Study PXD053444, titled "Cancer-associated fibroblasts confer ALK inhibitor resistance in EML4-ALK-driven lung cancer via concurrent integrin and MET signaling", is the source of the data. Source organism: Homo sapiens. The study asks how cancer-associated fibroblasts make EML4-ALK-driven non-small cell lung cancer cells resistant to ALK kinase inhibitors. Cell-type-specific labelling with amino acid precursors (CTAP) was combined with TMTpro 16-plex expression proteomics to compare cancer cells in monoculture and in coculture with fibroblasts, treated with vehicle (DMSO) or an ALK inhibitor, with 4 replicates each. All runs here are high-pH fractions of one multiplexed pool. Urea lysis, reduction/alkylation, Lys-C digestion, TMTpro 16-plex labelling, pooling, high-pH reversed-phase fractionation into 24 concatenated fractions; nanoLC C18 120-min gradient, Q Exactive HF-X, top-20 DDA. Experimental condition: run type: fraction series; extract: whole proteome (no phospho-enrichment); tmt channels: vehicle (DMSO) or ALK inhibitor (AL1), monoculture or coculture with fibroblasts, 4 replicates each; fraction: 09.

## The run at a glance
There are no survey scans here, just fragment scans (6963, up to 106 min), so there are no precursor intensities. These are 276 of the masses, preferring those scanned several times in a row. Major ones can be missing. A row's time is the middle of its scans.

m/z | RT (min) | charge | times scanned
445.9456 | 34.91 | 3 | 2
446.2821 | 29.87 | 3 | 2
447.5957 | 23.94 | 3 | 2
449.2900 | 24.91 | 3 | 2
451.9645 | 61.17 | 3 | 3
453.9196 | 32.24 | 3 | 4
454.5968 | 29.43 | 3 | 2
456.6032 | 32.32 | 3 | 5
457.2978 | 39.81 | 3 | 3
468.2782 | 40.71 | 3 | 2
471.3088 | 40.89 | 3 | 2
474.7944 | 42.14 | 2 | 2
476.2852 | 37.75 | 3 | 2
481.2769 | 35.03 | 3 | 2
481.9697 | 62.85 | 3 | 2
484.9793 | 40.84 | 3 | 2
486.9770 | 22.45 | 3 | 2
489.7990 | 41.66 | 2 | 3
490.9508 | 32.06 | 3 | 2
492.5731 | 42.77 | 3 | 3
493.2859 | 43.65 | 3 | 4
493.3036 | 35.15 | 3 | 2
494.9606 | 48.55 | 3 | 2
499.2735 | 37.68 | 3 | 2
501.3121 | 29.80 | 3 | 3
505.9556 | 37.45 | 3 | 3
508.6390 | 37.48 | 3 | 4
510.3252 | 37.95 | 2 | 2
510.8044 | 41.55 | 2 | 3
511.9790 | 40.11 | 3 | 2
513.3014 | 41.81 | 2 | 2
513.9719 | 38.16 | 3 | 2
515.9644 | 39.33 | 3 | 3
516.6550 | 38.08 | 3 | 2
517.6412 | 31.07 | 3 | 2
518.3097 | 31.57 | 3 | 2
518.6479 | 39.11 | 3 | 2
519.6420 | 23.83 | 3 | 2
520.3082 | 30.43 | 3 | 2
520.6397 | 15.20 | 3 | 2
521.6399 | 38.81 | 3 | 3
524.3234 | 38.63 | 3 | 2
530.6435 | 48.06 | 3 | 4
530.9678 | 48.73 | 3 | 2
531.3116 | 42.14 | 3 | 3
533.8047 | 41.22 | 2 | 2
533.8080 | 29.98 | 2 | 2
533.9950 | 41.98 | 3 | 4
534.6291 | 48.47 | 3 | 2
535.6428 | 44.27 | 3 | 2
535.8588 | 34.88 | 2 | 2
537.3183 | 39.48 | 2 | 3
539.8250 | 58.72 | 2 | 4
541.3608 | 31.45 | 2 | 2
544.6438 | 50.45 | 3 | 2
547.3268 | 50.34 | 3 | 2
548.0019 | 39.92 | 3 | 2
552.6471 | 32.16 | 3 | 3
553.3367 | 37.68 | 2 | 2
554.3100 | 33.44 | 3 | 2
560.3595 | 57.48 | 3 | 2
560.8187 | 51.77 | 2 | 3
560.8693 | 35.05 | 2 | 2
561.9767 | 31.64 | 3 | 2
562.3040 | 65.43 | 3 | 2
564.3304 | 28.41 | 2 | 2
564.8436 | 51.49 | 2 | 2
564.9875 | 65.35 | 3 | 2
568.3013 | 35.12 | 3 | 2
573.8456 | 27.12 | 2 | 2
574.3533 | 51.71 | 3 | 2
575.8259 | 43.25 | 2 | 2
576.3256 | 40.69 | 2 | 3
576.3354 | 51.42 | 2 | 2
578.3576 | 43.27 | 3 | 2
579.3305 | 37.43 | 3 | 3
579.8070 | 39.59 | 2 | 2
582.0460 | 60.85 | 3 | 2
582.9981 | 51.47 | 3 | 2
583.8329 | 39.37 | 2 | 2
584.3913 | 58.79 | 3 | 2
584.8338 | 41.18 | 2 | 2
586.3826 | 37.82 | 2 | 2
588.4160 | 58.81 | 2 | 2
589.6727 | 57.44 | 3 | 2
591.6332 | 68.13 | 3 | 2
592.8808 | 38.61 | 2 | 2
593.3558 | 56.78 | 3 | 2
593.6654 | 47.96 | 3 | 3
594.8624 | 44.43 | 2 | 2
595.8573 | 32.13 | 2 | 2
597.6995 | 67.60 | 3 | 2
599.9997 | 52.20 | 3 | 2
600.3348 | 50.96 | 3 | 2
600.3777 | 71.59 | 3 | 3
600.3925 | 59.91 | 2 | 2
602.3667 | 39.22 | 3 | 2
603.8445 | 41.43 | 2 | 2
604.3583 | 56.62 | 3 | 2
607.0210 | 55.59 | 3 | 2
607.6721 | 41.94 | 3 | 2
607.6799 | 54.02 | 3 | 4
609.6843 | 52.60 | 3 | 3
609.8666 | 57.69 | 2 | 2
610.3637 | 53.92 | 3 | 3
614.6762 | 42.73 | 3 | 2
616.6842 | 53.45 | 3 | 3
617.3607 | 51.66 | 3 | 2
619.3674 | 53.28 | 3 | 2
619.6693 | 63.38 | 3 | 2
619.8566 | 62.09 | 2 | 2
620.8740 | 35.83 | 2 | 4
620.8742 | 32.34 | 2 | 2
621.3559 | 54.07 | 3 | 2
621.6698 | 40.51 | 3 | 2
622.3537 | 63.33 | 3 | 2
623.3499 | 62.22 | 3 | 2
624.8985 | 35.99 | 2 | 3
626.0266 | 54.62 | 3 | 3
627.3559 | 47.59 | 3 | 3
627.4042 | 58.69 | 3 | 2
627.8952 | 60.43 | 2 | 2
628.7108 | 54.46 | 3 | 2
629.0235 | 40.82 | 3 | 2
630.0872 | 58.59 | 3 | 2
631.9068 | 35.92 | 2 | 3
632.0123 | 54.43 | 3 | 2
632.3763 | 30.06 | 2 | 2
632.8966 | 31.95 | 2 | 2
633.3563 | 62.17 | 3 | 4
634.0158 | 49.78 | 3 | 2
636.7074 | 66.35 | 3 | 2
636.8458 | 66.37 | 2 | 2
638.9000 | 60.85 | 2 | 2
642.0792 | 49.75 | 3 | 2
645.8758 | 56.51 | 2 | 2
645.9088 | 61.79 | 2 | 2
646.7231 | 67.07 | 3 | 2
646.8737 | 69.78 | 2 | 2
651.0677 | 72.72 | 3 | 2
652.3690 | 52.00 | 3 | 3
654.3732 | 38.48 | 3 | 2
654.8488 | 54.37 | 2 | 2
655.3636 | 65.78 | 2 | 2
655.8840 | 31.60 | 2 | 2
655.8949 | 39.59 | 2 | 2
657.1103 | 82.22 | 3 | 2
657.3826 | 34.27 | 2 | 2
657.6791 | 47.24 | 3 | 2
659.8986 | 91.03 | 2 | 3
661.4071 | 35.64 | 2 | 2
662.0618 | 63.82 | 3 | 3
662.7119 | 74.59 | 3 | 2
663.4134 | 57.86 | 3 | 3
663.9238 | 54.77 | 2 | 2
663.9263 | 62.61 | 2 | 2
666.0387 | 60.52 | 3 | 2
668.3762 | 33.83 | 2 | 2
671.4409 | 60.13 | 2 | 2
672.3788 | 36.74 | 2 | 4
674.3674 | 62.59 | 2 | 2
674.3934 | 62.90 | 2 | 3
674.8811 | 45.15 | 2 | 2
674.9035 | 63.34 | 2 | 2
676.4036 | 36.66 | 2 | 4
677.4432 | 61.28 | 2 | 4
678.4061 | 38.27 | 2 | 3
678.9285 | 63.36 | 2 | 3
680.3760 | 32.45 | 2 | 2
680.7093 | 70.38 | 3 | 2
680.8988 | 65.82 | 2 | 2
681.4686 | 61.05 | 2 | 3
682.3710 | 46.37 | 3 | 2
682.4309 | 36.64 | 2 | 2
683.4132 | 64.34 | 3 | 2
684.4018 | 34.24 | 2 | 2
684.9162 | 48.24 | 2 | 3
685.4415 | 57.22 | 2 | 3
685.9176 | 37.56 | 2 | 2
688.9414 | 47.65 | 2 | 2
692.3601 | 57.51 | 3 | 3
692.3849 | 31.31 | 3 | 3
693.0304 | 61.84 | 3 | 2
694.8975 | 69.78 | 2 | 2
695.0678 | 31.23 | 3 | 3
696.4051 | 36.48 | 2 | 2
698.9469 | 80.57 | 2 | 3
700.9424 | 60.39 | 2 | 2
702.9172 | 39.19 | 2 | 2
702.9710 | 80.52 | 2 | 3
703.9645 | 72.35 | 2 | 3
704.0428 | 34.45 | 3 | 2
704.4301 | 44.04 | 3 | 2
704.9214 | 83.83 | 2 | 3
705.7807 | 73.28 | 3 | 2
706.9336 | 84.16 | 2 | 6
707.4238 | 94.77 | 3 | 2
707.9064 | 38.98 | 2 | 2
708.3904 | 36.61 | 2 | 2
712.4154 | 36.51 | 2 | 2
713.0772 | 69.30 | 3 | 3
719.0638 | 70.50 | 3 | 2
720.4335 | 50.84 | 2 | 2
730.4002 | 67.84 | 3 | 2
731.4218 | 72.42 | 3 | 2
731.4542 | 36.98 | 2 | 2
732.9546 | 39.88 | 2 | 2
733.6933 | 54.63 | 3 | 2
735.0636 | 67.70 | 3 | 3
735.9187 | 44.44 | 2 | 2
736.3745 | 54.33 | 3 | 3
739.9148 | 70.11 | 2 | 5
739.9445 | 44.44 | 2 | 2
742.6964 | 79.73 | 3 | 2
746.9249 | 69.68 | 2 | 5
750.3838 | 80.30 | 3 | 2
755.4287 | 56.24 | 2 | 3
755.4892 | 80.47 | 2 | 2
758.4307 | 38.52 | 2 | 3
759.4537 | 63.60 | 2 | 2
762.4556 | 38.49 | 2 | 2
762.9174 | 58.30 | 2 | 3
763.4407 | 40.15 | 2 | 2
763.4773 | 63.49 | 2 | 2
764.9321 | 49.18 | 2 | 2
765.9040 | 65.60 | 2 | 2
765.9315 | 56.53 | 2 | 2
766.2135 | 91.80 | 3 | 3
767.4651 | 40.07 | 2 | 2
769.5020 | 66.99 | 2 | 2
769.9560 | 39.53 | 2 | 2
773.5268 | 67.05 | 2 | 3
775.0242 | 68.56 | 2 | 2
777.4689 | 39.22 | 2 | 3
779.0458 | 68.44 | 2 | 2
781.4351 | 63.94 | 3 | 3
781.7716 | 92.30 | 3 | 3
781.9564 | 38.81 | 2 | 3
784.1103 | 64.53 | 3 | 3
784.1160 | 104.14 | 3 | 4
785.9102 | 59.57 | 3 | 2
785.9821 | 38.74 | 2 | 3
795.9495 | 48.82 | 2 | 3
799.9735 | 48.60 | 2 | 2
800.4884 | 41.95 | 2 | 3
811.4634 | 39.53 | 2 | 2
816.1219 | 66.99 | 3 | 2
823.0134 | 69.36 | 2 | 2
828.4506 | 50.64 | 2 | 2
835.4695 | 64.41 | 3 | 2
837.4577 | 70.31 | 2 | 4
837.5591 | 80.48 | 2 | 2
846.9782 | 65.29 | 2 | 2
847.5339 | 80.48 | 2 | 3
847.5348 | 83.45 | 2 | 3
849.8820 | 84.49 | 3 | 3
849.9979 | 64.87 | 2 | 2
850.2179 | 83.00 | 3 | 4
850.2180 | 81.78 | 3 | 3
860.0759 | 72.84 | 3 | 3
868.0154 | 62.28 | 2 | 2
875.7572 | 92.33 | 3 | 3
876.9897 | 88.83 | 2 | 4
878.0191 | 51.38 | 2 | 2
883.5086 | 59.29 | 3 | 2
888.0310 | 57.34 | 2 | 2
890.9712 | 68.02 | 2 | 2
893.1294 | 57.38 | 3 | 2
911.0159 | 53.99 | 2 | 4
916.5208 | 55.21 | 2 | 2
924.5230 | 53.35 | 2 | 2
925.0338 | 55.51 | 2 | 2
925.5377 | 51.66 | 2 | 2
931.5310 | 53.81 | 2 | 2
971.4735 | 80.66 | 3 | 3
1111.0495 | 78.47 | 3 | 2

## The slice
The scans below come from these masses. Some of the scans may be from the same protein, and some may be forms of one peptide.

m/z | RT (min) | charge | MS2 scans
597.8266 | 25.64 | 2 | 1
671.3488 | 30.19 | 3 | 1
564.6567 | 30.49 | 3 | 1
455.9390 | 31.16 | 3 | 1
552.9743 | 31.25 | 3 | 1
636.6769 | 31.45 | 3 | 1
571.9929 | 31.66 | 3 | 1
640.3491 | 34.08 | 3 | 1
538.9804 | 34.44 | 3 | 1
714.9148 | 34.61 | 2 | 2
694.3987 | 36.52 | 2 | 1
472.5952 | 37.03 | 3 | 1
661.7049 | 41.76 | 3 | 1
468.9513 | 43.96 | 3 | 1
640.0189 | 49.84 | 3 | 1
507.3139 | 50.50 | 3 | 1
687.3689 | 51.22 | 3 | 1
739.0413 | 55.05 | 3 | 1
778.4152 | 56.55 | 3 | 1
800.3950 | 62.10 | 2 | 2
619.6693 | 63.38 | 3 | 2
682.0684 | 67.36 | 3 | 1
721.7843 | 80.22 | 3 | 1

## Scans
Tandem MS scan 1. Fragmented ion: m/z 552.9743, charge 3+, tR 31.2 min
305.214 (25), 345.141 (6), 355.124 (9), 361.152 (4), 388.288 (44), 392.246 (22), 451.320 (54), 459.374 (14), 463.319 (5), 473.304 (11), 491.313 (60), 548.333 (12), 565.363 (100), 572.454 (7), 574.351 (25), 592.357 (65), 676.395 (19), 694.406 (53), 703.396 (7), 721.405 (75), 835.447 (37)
Potential peptides:
1) [TMTpro]-SVTENQENK[TMTpro] [99%]
Source protein: Mediator of RNA polymerase II transcription subunit 17 (MED17, Q9NVC6)
Annotation:
- y1 +K[TMTpro], 451.320
- y2 +N, 565.363
- y3 +E, 694.406
- b1 +[TMTpro]-S, 392.246
- b2 +V, 491.313
- b3 +T, 592.357
- b4 +E, 721.405
- b5 +N, 835.447
- y2-17, 548.333
- y3-18, 676.395
- b2-18, 473.304
- b3-18, 574.351
- b4-18, 703.396
- a2, 463.319
- internal TEN, 345.141
- whole tag, 305.214

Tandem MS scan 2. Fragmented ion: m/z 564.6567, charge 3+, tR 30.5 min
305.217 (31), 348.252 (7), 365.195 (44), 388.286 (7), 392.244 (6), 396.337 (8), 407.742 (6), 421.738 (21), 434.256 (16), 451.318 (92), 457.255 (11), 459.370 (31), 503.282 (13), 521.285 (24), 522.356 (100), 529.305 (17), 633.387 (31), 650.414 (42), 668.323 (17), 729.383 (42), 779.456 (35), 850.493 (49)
Potential peptides:
1) [TMTpro]-SHAEIAEQAK[TMTpro] [99%]
Source protein: Helicase SRCAP (SRCAP, Q6ZRS2)
Annotation:
- y1 +K[TMTpro], 451.318
- y2 +A, 522.356
- y3 +Q, 650.414
- y4 +E, 779.456
- y5 +A, 850.493
- b1 +[TMTpro]-S, 392.244
- b2 +H, 529.305
- b4 +AE, 729.383
- b4^2, 365.195
- b5^2 +I, 421.738
- b6^2 +A, 457.255
- y3-17, 633.387

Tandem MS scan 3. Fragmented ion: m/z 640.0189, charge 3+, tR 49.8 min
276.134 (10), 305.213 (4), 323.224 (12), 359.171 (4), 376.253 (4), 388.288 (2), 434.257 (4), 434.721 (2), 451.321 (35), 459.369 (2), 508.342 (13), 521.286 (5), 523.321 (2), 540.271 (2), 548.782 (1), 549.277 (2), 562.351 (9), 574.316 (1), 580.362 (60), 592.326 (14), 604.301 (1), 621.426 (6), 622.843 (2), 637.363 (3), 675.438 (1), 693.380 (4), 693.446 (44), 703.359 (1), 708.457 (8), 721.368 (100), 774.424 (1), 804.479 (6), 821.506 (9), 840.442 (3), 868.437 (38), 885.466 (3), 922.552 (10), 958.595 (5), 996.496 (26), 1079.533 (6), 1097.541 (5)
Potential peptides:
1) [TMTpro]-ESAEFQTQLEK[TMTpro] [99%]
Source protein: Nucleoprotein TPR (TPR, P12270)
Annotation:
- y1 +K[TMTpro], 451.321
- y2 +E, 580.362
- y3 +L, 693.446
- y4 +Q, 821.506
- y5 +T, 922.552
- b1 +[TMTpro]-E, 434.257
- b2 +S, 521.286
- b3 +A, 592.326
- b4 +E, 721.368
- b5 +F, 868.437
- b6 +Q, 996.496
- b7 +T, 1097.541
- y2-18, 562.351
- y3-18, 675.438
- y4-17, 804.479
- b3-18, 574.316
- b4-18, 703.359
- b7-18, 1079.533
- a5, 840.442
- internal FQ, 276.134
- whole tag, 305.213

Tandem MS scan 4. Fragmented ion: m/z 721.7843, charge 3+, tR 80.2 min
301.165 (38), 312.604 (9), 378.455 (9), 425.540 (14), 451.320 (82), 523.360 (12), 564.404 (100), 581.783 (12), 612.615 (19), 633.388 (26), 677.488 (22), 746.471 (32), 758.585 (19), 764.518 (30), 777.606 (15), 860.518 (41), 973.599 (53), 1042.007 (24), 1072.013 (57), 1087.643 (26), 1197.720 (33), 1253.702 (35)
Potential peptides:
1) [TMTpro]-ITNININQALSILK[TMTpro] [99%]
Source protein: Kinetochore-associated protein 1 (KNTC1, P50748)
Annotation:
- y1 +K[TMTpro], 451.320
- y2 +L, 564.404
- y3 +I, 677.488
- y4 +S, 764.518
- b3 +[TMTpro]-ITN, 633.388
- b4 +I, 746.471
- b5 +N, 860.518
- b6 +I, 973.599
- b7 +N, 1087.643

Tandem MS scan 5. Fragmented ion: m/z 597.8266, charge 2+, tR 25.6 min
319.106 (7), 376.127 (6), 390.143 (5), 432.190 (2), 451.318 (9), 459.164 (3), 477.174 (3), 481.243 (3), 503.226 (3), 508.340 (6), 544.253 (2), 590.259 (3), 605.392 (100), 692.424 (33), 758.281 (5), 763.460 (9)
Potential peptides:
1) ITGC[Carbamidomethyl]ASPGK[TMTpro] [99%]
Source protein: T-complex protein 1 subunit delta (CCT4, P50991)
Annotation:
- y1 +K[TMTpro], 451.318
- y2 +G, 508.340
- y3 +P, 605.392
- y4 +S, 692.424
- y5 +A, 763.460
- b4, 432.190
- b5 +A, 503.226
- b6 +S, 590.259
- internal TGC[Carbamidomethyl], 319.106
- internal GC[Carbamidomethyl]AS, 376.127
- internal TGC[Carbamidomethyl]A, 390.143

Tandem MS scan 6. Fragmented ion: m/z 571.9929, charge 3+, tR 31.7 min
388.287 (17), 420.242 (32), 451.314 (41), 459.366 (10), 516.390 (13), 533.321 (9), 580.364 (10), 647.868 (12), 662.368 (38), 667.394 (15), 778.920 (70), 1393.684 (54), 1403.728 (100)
Potential peptides:
1) [TMTpro]-DLEQTRSEK[TMTpro] [95%]
Source protein: Unconventional myosin-Va (MYO5A, Q9Y4I1)
Annotation:
- y1 +K[TMTpro], 451.314
- y2 +E, 580.364
- y3 +S, 667.394
- y8^2, 647.868
- b1 +[TMTpro]-D, 420.242
- b2 +L, 533.321
- b3 +E, 662.368

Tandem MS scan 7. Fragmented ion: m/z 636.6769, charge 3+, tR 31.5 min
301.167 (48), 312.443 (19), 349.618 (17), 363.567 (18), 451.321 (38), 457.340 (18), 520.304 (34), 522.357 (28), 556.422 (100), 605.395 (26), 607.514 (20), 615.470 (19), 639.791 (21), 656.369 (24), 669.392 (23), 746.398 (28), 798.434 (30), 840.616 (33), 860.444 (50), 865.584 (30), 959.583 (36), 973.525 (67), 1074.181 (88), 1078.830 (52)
Potential peptides:
1) [TMTpro]-NTPENLHEM[Oxidation]AK[TMTpro] [99%]
Source protein: Endoribonuclease LACTB2 (LACTB2, Q53H82)
Annotation:
- y1 +K[TMTpro], 451.321
- y2 +A, 522.357
- y3 +M[Oxidation], 669.392
- y4 +E, 798.434
- b2 +[TMTpro]-NT, 520.304
- b4 +PE, 746.398
- b5 +N, 860.444
- b6 +L, 973.525
- y3-64, 605.395

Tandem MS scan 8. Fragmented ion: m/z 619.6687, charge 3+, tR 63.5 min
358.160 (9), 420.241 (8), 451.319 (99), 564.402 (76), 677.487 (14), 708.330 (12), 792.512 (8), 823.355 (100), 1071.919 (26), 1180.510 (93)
Potential peptides:
1) [TMTpro]-DC[Carbamidomethyl]QDLEDLIK[TMTpro] [99%]
Source protein: Nesprin-1 (SYNE1, Q8NF91)
Annotation:
- y1 +K[TMTpro], 451.319
- y2 +I, 564.402
- y3 +L, 677.487
- y4 +D, 792.512
- b1 +[TMTpro]-D, 420.241
- b3 +C[Carbamidomethyl]Q, 708.330
- b4 +D, 823.355
- b7 +LED, 1180.510
- internal DLE, 358.160

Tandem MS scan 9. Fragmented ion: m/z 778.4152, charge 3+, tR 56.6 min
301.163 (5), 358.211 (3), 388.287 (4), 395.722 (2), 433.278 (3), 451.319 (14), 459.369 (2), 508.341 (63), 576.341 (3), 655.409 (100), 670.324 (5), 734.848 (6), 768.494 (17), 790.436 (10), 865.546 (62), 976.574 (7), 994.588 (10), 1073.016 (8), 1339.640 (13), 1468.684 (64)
Potential peptides:
1) [TMTpro]-RDVDFEGTDEPIFGK[TMTpro] [99%]
Source protein: Exosome RNA helicase MTR4 (MTREX, P42285)
Annotation:
- y1 +K[TMTpro], 451.319
- y2 +G, 508.341
- y3 +F, 655.409
- y4 +I, 768.494
- y5 +P, 865.546
- y5^2, 433.278
- y6 +E, 994.588
- b2 +[TMTpro]-RD, 576.341
- b4 +VD, 790.436
- b4^2, 395.722
- b9, 1339.640
- b9^2, 670.324
- b10 +E, 1468.684
- b10^2, 734.848
- y6-18, 976.574
- internal PIF, 358.211

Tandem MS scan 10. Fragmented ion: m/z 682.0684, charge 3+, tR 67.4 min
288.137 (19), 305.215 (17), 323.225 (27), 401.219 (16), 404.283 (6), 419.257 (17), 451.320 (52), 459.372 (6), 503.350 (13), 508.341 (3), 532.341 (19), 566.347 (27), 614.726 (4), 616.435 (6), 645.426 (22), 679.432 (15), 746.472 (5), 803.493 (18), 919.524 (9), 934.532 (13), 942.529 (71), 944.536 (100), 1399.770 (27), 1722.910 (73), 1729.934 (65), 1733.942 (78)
Potential peptides:
1) [TMTpro]-NLITGMFQRLDK[TMTpro] [99%]
Source protein: Elongation factor 1-gamma (EEF1G, P26641)
Annotation:
- y1 +K[TMTpro], 451.320
- y2 +D, 566.347
- y3 +L, 679.432
- y9, 1399.770
- b1 +[TMTpro]-N, 419.257
- b2 +L, 532.341
- b3 +I, 645.426
- b4 +T, 746.472
- b5 +G, 803.493
- b6 +M, 934.532
- whole tag, 305.215

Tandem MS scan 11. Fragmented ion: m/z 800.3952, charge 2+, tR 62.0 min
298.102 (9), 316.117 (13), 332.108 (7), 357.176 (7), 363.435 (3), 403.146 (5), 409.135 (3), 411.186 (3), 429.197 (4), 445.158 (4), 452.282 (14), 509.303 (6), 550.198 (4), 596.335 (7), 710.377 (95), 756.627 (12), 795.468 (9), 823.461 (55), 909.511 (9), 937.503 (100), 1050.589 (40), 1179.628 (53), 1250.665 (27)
Potential peptides:
1) [TMTpro]-FGSNINLEADES [99%]
Source protein: Prefoldin subunit 4 (PFDN4, Q9NQP4)
Annotation:
- y5, 550.198
- b1 +[TMTpro]-F, 452.282
- b2 +G, 509.303
- b3 +S, 596.335
- b4 +N, 710.377
- b5 +I, 823.461
- b6 +N, 937.503
- b7 +L, 1050.589
- b8 +E, 1179.628
- b9 +A, 1250.665
- y3-18, 332.108
- y4-18, 403.146
- a5, 795.468
- a6, 909.511
- internal NLE, 357.176
- internal LEAD, 429.197
- internal EADE, 445.158

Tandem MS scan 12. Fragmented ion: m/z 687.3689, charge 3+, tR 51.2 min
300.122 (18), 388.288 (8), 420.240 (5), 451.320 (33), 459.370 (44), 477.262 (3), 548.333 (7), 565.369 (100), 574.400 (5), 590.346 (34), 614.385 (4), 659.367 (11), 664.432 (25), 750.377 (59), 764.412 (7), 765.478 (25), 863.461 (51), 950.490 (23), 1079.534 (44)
Potential peptides:
1) [TMTpro]-DGLC[Carbamidomethyl]LSESETVNK[TMTpro] [99%]
Source protein: Ankyrin repeat and LEM domain-containing protein 2 (ANKLE2, Q86XL3)
Annotation:
- y1 +K[TMTpro], 451.320
- y3 +VN, 664.432
- y4 +T, 765.478
- b1 +[TMTpro]-D, 420.240
- b2 +G, 477.262
- b3 +L, 590.346
- b4 +C[Carbamidomethyl], 750.377
- b5 +L, 863.461
- b6 +S, 950.490
- b7 +E, 1079.534
- y2-17, 548.333

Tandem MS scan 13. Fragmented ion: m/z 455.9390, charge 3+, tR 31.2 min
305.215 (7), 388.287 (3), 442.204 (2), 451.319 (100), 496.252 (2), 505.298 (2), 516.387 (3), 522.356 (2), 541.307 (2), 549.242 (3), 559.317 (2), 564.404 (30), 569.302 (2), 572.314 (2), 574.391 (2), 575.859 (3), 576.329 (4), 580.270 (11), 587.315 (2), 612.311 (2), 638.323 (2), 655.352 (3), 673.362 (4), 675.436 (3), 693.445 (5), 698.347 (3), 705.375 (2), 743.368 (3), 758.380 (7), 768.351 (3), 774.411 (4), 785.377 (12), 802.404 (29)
Potential peptides:
1) NTSRITELK[TMTpro] [99%]
Source protein: Prefoldin subunit 4 (PFDN4, Q9NQP4)
Annotation:
- y1 +K[TMTpro], 451.319
- y2 +L, 564.404
- y3 +E, 693.445
- y7^2, 575.859
- b5, 572.314
- b6 +T, 673.362
- b7 +E, 802.404
- y3-18, 675.436
- b4-17, 442.204
- b6-18, 655.352
- b7-17, 785.377
- a7, 774.411
- whole tag, 305.215

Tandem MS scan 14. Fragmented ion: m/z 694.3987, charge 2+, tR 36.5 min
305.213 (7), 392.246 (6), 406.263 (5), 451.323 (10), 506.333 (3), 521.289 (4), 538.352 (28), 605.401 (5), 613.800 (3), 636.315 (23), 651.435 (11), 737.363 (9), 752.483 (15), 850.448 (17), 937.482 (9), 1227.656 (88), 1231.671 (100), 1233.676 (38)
Potential peptides:
1) [TMTpro]-SEDTISK[TMTpro] [50%]
2) [TMTpro]-SEDTLSK[TMTpro] [50%]
Mass alone cannot separate the I and L versions.
Source protein: Gamma-interferon-inducible protein 16 (IFI16, Q16666) (or a close relative)
Annotation (best match):
- y1 +K[TMTpro], 451.323
- y2 +S, 538.352
- y3 +I, 651.435
- y4 +T, 752.483
- b1 +[TMTpro]-S, 392.246
- b2 +E, 521.289
- b3 +D, 636.315
- b4 +T, 737.363
- b5 +I, 850.448
- b6 +S, 937.482
- whole tag, 305.213

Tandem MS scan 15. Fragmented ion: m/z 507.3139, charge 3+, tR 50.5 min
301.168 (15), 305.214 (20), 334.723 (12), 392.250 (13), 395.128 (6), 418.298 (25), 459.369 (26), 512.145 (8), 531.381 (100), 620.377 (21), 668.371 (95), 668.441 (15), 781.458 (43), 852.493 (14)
Potential peptides:
1) [TMTpro]-ILHALC[Carbamidomethyl]GK[TMTpro] [99%]
Source protein: Bromodomain adjacent to zinc finger domain protein 1A (BAZ1A, Q9NRL2)
Annotation:
- y3 +C[Carbamidomethyl]GK[TMTpro], 668.371
- y4 +L, 781.458
- y5 +A, 852.493
- b1 +[TMTpro]-I, 418.298
- b2 +L, 531.381
- b3 +H, 668.441
- b3^2, 334.723
- whole tag, 305.214

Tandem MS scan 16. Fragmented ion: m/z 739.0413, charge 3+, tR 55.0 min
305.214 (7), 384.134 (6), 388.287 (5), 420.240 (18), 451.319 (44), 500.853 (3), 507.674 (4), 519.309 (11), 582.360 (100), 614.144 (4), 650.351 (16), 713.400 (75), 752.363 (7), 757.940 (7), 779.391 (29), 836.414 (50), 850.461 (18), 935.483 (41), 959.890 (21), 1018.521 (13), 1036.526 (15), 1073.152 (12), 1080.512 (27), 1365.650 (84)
Potential peptides:
1) [TMTpro]-DVMEGVTVDDHMMK[TMTpro] [99%]
Source protein: DBIRD complex subunit ZNF326 (ZNF326, Q5BKZ1)
Annotation:
- y1 +K[TMTpro], 451.319
- y2 +M, 582.360
- y3 +M, 713.400
- y4 +H, 850.461
- y6 +DD, 1080.512
- b1 +[TMTpro]-D, 420.240
- b2 +V, 519.309
- b3 +M, 650.351
- b4 +E, 779.391
- b5 +G, 836.414
- b6 +V, 935.483
- b7 +T, 1036.526
- b10 +VDD, 1365.650
- b7-18, 1018.521
- internal DHM, 384.134
- whole tag, 305.214

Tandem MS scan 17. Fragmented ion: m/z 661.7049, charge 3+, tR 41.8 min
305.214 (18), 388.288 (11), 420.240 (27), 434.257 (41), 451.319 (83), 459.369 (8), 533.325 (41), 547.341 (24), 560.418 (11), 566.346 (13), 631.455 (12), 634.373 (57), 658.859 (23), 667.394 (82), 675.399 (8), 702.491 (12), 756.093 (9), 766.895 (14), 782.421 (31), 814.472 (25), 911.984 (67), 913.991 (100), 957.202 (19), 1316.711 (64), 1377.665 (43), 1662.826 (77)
Potential peptides:
1) [TMTpro]-EIQRLQEDTDK[TMTpro] [99%]
Source protein: Nucleoprotein TPR (TPR, P12270)
Annotation:
- y1 +K[TMTpro], 451.319
- y2 +D, 566.346
- y3 +T, 667.394
- y4 +D, 782.421
- b1 +[TMTpro]-E, 434.257
- b2 +I, 547.341
- b3 +Q, 675.399
- b8, 1316.711
- b8^2, 658.859
- b10^2 +TD, 766.895
- b4-17, 814.472
- whole tag, 305.214

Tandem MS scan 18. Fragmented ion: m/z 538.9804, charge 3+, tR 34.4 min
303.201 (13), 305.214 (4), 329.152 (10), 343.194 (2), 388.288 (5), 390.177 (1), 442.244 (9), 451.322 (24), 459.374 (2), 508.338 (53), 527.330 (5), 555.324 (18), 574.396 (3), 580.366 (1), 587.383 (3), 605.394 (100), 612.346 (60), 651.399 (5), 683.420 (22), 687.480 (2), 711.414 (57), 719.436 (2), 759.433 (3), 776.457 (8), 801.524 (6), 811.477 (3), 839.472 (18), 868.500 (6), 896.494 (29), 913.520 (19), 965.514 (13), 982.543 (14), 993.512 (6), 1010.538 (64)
Potential peptides:
1) RGDIIGVQGNPGK[TMTpro] [99%]
Source protein: Lysine--tRNA ligase (KARS1, Q15046)
Annotation:
- y1 +K[TMTpro], 451.322
- y2 +G, 508.338
- y3 +P, 605.394
- y3^2, 303.201
- y4 +N, 719.436
- y5 +G, 776.457
- b4, 442.244
- b5 +I, 555.324
- b6 +G, 612.346
- b7 +V, 711.414
- b8 +Q, 839.472
- b9 +G, 896.494
- b10 +N, 1010.538
- y3-18, 587.383
- y5-17, 759.433
- b10-17, 993.512
- a5, 527.330
- a7, 683.420
- a8, 811.477
- a9, 868.500
- a10, 982.543
- whole tag, 305.214

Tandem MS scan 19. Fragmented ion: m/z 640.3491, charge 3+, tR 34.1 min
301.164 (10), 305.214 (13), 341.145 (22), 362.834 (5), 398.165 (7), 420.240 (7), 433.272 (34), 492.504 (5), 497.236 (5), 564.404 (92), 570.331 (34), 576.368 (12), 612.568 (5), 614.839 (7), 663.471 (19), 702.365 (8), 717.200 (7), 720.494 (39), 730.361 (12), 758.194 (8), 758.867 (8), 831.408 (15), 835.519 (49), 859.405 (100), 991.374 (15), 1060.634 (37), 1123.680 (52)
Potential peptides:
1) [TMTpro]-QHC[Carbamidomethyl]EPQDGVIK[TMTpro] [99%]
Source protein: Bromodomain adjacent to zinc finger domain protein 1A (BAZ1A, Q9NRL2)
Annotation:
- y2 +IK[TMTpro], 564.404
- y3 +V, 663.471
- y4 +G, 720.494
- y5 +D, 835.519
- y7 +PQ, 1060.634
- b1 +[TMTpro]-Q, 433.272
- b2 +H, 570.331
- b3 +C[Carbamidomethyl], 730.361
- b4 +E, 859.405
- a3, 702.365
- a4, 831.408
- internal PQD, 341.145
- internal PQDG, 398.165
- internal PQDGV, 497.236
- whole tag, 305.214

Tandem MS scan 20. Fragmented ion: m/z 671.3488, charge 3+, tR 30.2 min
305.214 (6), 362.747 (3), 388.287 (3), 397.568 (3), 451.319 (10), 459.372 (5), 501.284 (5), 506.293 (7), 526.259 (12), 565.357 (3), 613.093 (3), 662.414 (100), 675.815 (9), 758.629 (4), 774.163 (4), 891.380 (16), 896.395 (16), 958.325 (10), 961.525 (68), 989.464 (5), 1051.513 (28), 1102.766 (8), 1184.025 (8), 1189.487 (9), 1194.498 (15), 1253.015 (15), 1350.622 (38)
Potential peptides:
1) [TMTpro]-C[Carbamidomethyl]VRESDPSDPNK[TMTpro] [85%]
Source protein: SRSF protein kinase 2 (SRPK2, P78362)
Annotation:
- y1 +K[TMTpro], 451.319
- y2 +N, 565.357
- y3 +P, 662.414
- y6 +PSD, 961.525
- b6, 1051.513
- b6^2, 526.259
- b9 +PSD, 1350.622
- b9^2, 675.815
- whole tag, 305.214

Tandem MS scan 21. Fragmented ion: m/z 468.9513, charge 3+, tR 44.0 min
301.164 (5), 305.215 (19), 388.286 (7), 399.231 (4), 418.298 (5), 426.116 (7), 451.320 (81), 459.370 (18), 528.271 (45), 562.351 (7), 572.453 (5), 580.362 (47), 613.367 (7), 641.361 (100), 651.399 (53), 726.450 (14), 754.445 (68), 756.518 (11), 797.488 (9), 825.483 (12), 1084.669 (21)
Potential peptides:
1) RIEELLAEK[TMTpro] [99%]
Source protein: NEDD8-activating enzyme E1 catalytic subunit (UBA3, Q8TBC4)
Annotation:
- y1 +K[TMTpro], 451.320
- y2 +E, 580.362
- y3 +A, 651.399
- b3 +RIE, 399.231
- b5 +EL, 641.361
- b6 +L, 754.445
- b7 +A, 825.483
- y2-18, 562.351
- a5, 613.367
- a6, 726.450
- a7, 797.488
- whole tag, 305.215

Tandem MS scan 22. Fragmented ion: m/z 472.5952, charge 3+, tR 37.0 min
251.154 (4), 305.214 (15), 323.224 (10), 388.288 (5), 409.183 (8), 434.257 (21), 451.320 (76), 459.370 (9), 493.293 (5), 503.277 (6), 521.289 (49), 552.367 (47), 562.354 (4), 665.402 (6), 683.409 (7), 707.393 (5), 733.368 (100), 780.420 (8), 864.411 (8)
Potential peptides:
1) [TMTpro]-ESPDMTK[TMTpro] [99%]
Source protein: Nucleolysin TIAR (TIAL1, Q01085)
Annotation:
- y1 +K[TMTpro], 451.320
- y2 +T, 552.367
- y3 +M, 683.409
- b1 +[TMTpro]-E, 434.257
- b2 +S, 521.289
- b4 +PD, 733.368
- b5 +M, 864.411
- y3-18, 665.402
- y4-18, 780.420
- b2-18, 503.277
- a2, 493.293
- whole tag, 305.214

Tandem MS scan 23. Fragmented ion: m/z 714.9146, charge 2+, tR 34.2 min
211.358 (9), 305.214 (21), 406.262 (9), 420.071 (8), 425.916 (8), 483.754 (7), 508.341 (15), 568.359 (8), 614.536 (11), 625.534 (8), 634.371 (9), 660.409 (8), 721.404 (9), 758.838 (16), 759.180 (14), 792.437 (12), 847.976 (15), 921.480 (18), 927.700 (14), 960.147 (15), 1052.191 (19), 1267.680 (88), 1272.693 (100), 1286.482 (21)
Potential peptides:
1) [TMTpro]-TVESAEGK[TMTpro] [99%]
Source protein: TATA element modulatory factor (TMF1, P82094)
Annotation:
- y2 +GK[TMTpro], 508.341
- b1 +[TMTpro]-T, 406.262
- b3 +VE, 634.371
- b4 +S, 721.404
- b5 +A, 792.437
- b6 +E, 921.480
- whole tag, 305.214

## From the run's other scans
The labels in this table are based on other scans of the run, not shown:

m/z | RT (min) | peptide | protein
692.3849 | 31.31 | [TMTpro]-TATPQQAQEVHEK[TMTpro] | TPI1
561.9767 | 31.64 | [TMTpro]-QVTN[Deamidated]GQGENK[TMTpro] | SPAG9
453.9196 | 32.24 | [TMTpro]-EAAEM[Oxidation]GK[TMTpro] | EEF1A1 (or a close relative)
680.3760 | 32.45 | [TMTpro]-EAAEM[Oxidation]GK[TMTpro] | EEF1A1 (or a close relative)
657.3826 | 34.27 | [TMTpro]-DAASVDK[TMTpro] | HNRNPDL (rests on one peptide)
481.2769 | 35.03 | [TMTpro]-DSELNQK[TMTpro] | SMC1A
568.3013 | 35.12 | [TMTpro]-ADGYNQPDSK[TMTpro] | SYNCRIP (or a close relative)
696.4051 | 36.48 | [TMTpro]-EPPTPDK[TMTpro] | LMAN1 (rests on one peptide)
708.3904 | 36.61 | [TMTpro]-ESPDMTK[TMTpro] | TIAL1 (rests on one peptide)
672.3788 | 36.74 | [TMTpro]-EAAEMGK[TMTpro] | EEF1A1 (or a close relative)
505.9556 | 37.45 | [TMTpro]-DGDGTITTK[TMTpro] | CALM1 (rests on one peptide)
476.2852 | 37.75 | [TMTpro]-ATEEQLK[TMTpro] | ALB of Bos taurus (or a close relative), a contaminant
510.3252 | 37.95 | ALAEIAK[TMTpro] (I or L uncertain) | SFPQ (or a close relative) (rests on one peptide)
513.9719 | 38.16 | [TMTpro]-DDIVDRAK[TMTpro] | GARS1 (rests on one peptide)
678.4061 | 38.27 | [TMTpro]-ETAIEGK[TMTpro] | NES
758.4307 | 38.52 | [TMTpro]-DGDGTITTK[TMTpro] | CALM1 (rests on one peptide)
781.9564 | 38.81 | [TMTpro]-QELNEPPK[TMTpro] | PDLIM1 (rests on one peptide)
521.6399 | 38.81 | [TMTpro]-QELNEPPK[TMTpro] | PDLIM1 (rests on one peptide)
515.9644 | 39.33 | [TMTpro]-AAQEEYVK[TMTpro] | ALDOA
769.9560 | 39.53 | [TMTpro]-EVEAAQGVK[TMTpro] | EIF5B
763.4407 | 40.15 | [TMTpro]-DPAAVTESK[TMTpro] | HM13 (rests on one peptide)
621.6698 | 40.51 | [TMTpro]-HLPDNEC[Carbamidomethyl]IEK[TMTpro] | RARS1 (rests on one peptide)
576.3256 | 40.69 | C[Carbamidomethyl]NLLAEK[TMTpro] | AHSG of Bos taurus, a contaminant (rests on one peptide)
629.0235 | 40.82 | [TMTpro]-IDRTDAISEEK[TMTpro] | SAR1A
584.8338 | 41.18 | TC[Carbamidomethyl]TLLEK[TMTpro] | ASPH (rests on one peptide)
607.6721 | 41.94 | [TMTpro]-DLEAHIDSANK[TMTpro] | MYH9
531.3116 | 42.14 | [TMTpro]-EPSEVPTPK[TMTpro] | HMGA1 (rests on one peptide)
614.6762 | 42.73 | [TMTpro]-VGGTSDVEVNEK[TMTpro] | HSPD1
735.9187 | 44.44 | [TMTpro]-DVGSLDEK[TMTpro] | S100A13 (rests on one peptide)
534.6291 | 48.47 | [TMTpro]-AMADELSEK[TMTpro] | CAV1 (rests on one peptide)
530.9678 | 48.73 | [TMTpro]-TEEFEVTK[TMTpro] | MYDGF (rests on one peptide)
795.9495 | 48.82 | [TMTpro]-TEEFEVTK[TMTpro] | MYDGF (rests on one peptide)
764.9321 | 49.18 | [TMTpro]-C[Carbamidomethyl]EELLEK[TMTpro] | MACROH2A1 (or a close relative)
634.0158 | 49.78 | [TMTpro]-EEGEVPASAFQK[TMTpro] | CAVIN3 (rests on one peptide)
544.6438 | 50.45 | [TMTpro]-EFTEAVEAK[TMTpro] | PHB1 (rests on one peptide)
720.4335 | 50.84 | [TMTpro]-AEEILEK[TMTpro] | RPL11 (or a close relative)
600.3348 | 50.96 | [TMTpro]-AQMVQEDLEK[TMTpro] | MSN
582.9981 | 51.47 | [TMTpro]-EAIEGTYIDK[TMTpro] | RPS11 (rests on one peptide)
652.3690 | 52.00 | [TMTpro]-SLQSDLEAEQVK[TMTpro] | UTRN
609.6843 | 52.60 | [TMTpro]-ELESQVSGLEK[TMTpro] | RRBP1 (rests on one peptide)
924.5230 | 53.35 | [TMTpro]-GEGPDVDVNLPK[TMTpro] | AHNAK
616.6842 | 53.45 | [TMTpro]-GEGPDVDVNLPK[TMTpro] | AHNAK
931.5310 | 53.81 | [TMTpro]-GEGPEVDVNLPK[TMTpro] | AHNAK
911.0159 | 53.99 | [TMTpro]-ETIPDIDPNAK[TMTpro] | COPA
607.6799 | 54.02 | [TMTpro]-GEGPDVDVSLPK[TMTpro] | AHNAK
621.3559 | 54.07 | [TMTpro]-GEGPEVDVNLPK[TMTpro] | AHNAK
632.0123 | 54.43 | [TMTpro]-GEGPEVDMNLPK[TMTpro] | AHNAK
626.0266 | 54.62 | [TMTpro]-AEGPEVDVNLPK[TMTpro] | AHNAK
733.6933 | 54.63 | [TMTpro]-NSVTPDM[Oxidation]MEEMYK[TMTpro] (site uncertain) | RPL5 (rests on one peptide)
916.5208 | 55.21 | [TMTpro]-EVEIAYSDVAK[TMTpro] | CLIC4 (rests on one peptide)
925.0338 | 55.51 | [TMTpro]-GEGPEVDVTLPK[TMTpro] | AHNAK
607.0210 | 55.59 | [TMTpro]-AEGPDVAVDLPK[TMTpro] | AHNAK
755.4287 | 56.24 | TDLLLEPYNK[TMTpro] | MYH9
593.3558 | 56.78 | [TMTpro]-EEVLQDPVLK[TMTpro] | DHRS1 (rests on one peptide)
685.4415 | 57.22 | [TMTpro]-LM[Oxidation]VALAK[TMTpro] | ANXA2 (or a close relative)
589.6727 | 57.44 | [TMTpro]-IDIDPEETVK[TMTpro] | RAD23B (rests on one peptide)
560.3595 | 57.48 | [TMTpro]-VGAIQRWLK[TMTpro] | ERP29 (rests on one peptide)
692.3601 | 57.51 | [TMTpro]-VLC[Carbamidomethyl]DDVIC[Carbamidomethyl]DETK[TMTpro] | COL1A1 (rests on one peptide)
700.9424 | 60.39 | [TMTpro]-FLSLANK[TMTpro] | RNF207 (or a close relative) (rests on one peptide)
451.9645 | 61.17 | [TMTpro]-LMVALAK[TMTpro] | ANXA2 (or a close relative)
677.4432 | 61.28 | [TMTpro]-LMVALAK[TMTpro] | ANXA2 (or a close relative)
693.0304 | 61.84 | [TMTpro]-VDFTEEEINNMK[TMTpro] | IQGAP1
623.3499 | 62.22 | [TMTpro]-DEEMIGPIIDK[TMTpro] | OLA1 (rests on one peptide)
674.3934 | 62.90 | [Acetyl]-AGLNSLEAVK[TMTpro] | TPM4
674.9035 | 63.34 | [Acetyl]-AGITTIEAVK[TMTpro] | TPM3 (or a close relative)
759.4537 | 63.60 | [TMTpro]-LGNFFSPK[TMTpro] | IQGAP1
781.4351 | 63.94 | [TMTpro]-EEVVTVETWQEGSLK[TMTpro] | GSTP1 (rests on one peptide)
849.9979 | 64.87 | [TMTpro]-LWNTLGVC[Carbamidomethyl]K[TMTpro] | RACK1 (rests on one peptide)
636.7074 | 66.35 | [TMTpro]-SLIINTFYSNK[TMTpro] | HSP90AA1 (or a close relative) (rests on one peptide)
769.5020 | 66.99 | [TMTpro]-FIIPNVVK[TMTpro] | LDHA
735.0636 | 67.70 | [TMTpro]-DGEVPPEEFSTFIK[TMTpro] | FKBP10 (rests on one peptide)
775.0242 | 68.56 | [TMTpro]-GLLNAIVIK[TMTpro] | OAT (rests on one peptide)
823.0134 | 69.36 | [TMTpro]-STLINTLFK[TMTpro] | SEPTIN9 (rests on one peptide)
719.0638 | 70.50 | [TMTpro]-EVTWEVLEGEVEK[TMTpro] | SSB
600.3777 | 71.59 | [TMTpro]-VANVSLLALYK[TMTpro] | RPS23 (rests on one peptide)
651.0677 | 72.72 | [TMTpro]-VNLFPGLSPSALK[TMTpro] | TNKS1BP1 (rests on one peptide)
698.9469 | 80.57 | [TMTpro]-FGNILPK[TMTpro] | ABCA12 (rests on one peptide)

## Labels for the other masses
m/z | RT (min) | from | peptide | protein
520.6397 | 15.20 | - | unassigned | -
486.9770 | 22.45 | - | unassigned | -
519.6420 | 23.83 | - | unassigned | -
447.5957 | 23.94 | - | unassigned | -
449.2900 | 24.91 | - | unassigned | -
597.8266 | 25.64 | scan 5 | ITGC[Carbamidomethyl]ASPGK[TMTpro] | CCT4
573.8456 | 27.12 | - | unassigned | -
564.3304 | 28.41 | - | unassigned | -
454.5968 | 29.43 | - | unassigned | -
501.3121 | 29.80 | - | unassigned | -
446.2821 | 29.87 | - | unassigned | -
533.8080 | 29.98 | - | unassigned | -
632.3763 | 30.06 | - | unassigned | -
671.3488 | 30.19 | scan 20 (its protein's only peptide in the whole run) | [TMTpro]-C[Carbamidomethyl]VRESDPSDPNK[TMTpro] | SRPK2 (rests on one peptide)
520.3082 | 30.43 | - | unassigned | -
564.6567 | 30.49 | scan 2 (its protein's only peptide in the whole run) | [TMTpro]-SHAEIAEQAK[TMTpro] | SRCAP (rests on one peptide)
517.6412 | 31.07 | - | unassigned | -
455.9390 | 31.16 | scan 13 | NTSRITELK[TMTpro] | PFDN4
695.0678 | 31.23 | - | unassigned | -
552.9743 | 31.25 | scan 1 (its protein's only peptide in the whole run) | [TMTpro]-SVTENQENK[TMTpro] | MED17 (rests on one peptide)
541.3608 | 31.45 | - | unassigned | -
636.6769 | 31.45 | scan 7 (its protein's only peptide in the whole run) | [TMTpro]-NTPENLHEM[Oxidation]AK[TMTpro] | LACTB2 (rests on one peptide)
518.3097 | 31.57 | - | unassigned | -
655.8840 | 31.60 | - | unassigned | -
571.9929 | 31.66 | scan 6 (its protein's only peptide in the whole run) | [TMTpro]-DLEQTRSEK[TMTpro] | MYO5A (rests on one peptide)
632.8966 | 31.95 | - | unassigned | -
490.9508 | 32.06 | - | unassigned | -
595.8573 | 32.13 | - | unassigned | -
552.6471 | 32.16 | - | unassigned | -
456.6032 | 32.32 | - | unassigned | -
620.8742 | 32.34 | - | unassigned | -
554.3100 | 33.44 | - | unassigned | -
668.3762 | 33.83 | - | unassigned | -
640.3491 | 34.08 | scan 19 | [TMTpro]-QHC[Carbamidomethyl]EPQDGVIK[TMTpro] | BAZ1A
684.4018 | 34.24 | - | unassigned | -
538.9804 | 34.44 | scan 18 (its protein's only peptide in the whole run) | RGDIIGVQGNPGK[TMTpro] | KARS1 (rests on one peptide)
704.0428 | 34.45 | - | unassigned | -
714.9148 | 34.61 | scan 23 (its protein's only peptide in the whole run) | [TMTpro]-TVESAEGK[TMTpro] | TMF1 (rests on one peptide)
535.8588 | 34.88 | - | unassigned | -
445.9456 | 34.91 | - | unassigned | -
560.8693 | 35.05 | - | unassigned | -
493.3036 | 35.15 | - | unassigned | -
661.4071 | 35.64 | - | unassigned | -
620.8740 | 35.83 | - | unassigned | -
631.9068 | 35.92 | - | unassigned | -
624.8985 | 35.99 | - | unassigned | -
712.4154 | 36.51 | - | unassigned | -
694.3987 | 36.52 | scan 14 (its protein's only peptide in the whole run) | [TMTpro]-SEDTISK[TMTpro] (I or L uncertain) | IFI16 (or a close relative) (rests on one peptide)
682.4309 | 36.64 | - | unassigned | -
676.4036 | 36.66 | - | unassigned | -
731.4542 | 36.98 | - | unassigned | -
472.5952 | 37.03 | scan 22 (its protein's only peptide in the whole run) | [TMTpro]-ESPDMTK[TMTpro] | TIAL1 (rests on one peptide)
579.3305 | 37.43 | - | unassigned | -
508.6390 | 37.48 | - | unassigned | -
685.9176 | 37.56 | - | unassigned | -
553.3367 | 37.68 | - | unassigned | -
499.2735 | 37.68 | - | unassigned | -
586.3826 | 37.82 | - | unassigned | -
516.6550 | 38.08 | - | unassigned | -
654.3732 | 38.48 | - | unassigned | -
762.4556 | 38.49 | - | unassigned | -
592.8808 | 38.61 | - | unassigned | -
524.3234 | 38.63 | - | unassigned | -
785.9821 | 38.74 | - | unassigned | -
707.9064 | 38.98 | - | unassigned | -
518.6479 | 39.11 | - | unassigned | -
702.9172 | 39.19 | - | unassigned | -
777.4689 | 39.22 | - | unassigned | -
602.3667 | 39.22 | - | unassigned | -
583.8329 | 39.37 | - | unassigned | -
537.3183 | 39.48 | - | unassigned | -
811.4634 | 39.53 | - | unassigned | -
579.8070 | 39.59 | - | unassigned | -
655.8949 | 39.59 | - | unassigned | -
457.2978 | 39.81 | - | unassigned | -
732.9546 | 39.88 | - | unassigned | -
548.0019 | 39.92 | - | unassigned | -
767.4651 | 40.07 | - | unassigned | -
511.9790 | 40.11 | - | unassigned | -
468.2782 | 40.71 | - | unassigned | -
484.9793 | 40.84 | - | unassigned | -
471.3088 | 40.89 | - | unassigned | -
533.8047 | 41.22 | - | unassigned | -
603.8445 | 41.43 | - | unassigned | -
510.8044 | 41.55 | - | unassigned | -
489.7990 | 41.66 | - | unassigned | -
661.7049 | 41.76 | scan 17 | [TMTpro]-EIQRLQEDTDK[TMTpro] | TPR
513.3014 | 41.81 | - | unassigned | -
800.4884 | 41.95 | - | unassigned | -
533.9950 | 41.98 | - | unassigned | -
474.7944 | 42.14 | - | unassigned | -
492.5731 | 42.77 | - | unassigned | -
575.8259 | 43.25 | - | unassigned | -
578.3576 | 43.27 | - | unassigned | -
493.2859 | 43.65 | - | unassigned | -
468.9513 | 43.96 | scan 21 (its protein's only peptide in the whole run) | RIEELLAEK[TMTpro] | UBA3 (rests on one peptide)
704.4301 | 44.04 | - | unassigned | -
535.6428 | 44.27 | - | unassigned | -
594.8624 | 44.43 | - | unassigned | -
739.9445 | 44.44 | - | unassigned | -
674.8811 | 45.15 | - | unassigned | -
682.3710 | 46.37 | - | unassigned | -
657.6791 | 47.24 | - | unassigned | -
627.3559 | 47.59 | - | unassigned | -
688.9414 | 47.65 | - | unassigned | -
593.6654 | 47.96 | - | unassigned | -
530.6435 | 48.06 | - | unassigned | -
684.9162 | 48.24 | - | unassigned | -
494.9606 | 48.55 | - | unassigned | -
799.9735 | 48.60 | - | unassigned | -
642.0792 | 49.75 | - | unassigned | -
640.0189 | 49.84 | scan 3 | [TMTpro]-ESAEFQTQLEK[TMTpro] | TPR
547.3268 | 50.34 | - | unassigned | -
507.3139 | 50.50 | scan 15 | [TMTpro]-ILHALC[Carbamidomethyl]GK[TMTpro] | BAZ1A
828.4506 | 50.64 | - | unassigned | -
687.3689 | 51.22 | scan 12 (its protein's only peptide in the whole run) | [TMTpro]-DGLC[Carbamidomethyl]LSESETVNK[TMTpro] | ANKLE2 (rests on one peptide)
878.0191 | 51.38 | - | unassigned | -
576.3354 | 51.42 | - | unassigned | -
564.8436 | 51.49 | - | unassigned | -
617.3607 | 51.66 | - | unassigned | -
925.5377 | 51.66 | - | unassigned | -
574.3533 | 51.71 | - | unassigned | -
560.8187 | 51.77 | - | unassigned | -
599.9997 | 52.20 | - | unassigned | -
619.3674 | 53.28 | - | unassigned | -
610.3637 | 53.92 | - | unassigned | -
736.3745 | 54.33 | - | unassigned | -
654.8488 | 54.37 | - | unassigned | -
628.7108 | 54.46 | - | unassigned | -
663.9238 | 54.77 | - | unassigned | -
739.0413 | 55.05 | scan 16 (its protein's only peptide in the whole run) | [TMTpro]-DVMEGVTVDDHMMK[TMTpro] | ZNF326 (rests on one peptide)
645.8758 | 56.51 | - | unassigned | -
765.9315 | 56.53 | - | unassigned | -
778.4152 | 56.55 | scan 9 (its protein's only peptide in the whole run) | [TMTpro]-RDVDFEGTDEPIFGK[TMTpro] | MTREX (rests on one peptide)
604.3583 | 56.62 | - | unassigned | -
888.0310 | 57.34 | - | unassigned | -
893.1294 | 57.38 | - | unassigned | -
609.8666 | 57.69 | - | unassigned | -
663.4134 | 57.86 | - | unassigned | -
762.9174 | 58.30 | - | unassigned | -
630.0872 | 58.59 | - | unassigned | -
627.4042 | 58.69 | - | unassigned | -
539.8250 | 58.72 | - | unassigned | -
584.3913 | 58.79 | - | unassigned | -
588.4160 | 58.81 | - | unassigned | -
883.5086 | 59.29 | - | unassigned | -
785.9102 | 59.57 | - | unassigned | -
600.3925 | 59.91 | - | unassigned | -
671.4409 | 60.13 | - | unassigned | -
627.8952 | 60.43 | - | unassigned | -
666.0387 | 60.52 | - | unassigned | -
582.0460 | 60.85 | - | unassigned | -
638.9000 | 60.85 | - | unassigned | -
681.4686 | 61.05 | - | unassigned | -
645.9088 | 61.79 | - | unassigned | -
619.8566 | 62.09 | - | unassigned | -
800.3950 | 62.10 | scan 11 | [TMTpro]-FGSNINLEADES | PFDN4
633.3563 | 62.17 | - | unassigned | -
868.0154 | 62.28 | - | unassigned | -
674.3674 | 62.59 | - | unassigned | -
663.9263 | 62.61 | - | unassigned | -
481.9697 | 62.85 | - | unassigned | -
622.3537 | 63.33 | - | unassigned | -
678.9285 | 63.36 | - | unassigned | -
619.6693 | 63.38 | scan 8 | [TMTpro]-DC[Carbamidomethyl]QDLEDLIK[TMTpro] | SYNE1
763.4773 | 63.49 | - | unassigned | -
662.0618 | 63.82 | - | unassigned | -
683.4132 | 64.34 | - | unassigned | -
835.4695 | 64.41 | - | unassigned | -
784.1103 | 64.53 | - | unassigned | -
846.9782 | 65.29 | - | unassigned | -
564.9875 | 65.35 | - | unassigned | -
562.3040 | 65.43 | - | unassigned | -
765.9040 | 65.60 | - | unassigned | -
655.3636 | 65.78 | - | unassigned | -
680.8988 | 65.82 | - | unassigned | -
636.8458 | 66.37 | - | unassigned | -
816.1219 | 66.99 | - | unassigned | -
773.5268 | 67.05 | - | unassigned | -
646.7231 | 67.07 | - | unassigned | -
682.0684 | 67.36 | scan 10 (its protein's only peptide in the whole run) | [TMTpro]-NLITGMFQRLDK[TMTpro] | EEF1G (rests on one peptide)
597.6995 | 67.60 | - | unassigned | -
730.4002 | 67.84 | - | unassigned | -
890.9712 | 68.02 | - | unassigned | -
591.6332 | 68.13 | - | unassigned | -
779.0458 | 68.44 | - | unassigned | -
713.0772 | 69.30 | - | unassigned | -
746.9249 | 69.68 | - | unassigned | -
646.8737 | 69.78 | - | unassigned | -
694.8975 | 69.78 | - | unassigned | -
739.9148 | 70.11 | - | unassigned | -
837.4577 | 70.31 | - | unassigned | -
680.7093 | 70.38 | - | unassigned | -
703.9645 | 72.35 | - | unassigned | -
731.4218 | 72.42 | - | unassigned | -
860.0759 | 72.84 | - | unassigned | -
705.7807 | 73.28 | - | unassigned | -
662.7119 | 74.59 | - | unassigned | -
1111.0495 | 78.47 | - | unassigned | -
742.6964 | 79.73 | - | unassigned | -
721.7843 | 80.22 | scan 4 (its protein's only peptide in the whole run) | [TMTpro]-ITNININQALSILK[TMTpro] | KNTC1 (rests on one peptide)
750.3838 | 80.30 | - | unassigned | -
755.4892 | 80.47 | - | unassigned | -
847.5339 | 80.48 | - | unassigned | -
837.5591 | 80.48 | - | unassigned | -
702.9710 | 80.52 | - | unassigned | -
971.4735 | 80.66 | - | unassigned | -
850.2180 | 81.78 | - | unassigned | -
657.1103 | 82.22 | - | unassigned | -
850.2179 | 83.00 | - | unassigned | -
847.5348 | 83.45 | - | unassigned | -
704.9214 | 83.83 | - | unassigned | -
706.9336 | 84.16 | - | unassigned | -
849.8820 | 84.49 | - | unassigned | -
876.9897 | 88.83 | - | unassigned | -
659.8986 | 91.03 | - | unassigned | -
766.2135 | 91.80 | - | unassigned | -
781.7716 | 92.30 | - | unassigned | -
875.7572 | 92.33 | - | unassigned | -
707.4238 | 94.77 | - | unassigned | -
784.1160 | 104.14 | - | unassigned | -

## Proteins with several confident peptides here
- Scans 3 and 17: 2 peptides of Nucleoprotein TPR (TPR, P12270). These scans cover residues 464-474 and 996-1006 of its 2363 residues.
- Scans 11 and 13: 2 peptides of Prefoldin subunit 4 (PFDN4, Q9NQP4). These scans cover residues 29-37 and 123-134 of its 134 residues.
- Scans 15 and 19: 2 peptides of Bromodomain adjacent to zinc finger domain protein 1A (BAZ1A, Q9NRL2). These scans cover residues 230-240 and 616-623 of its 1556 residues.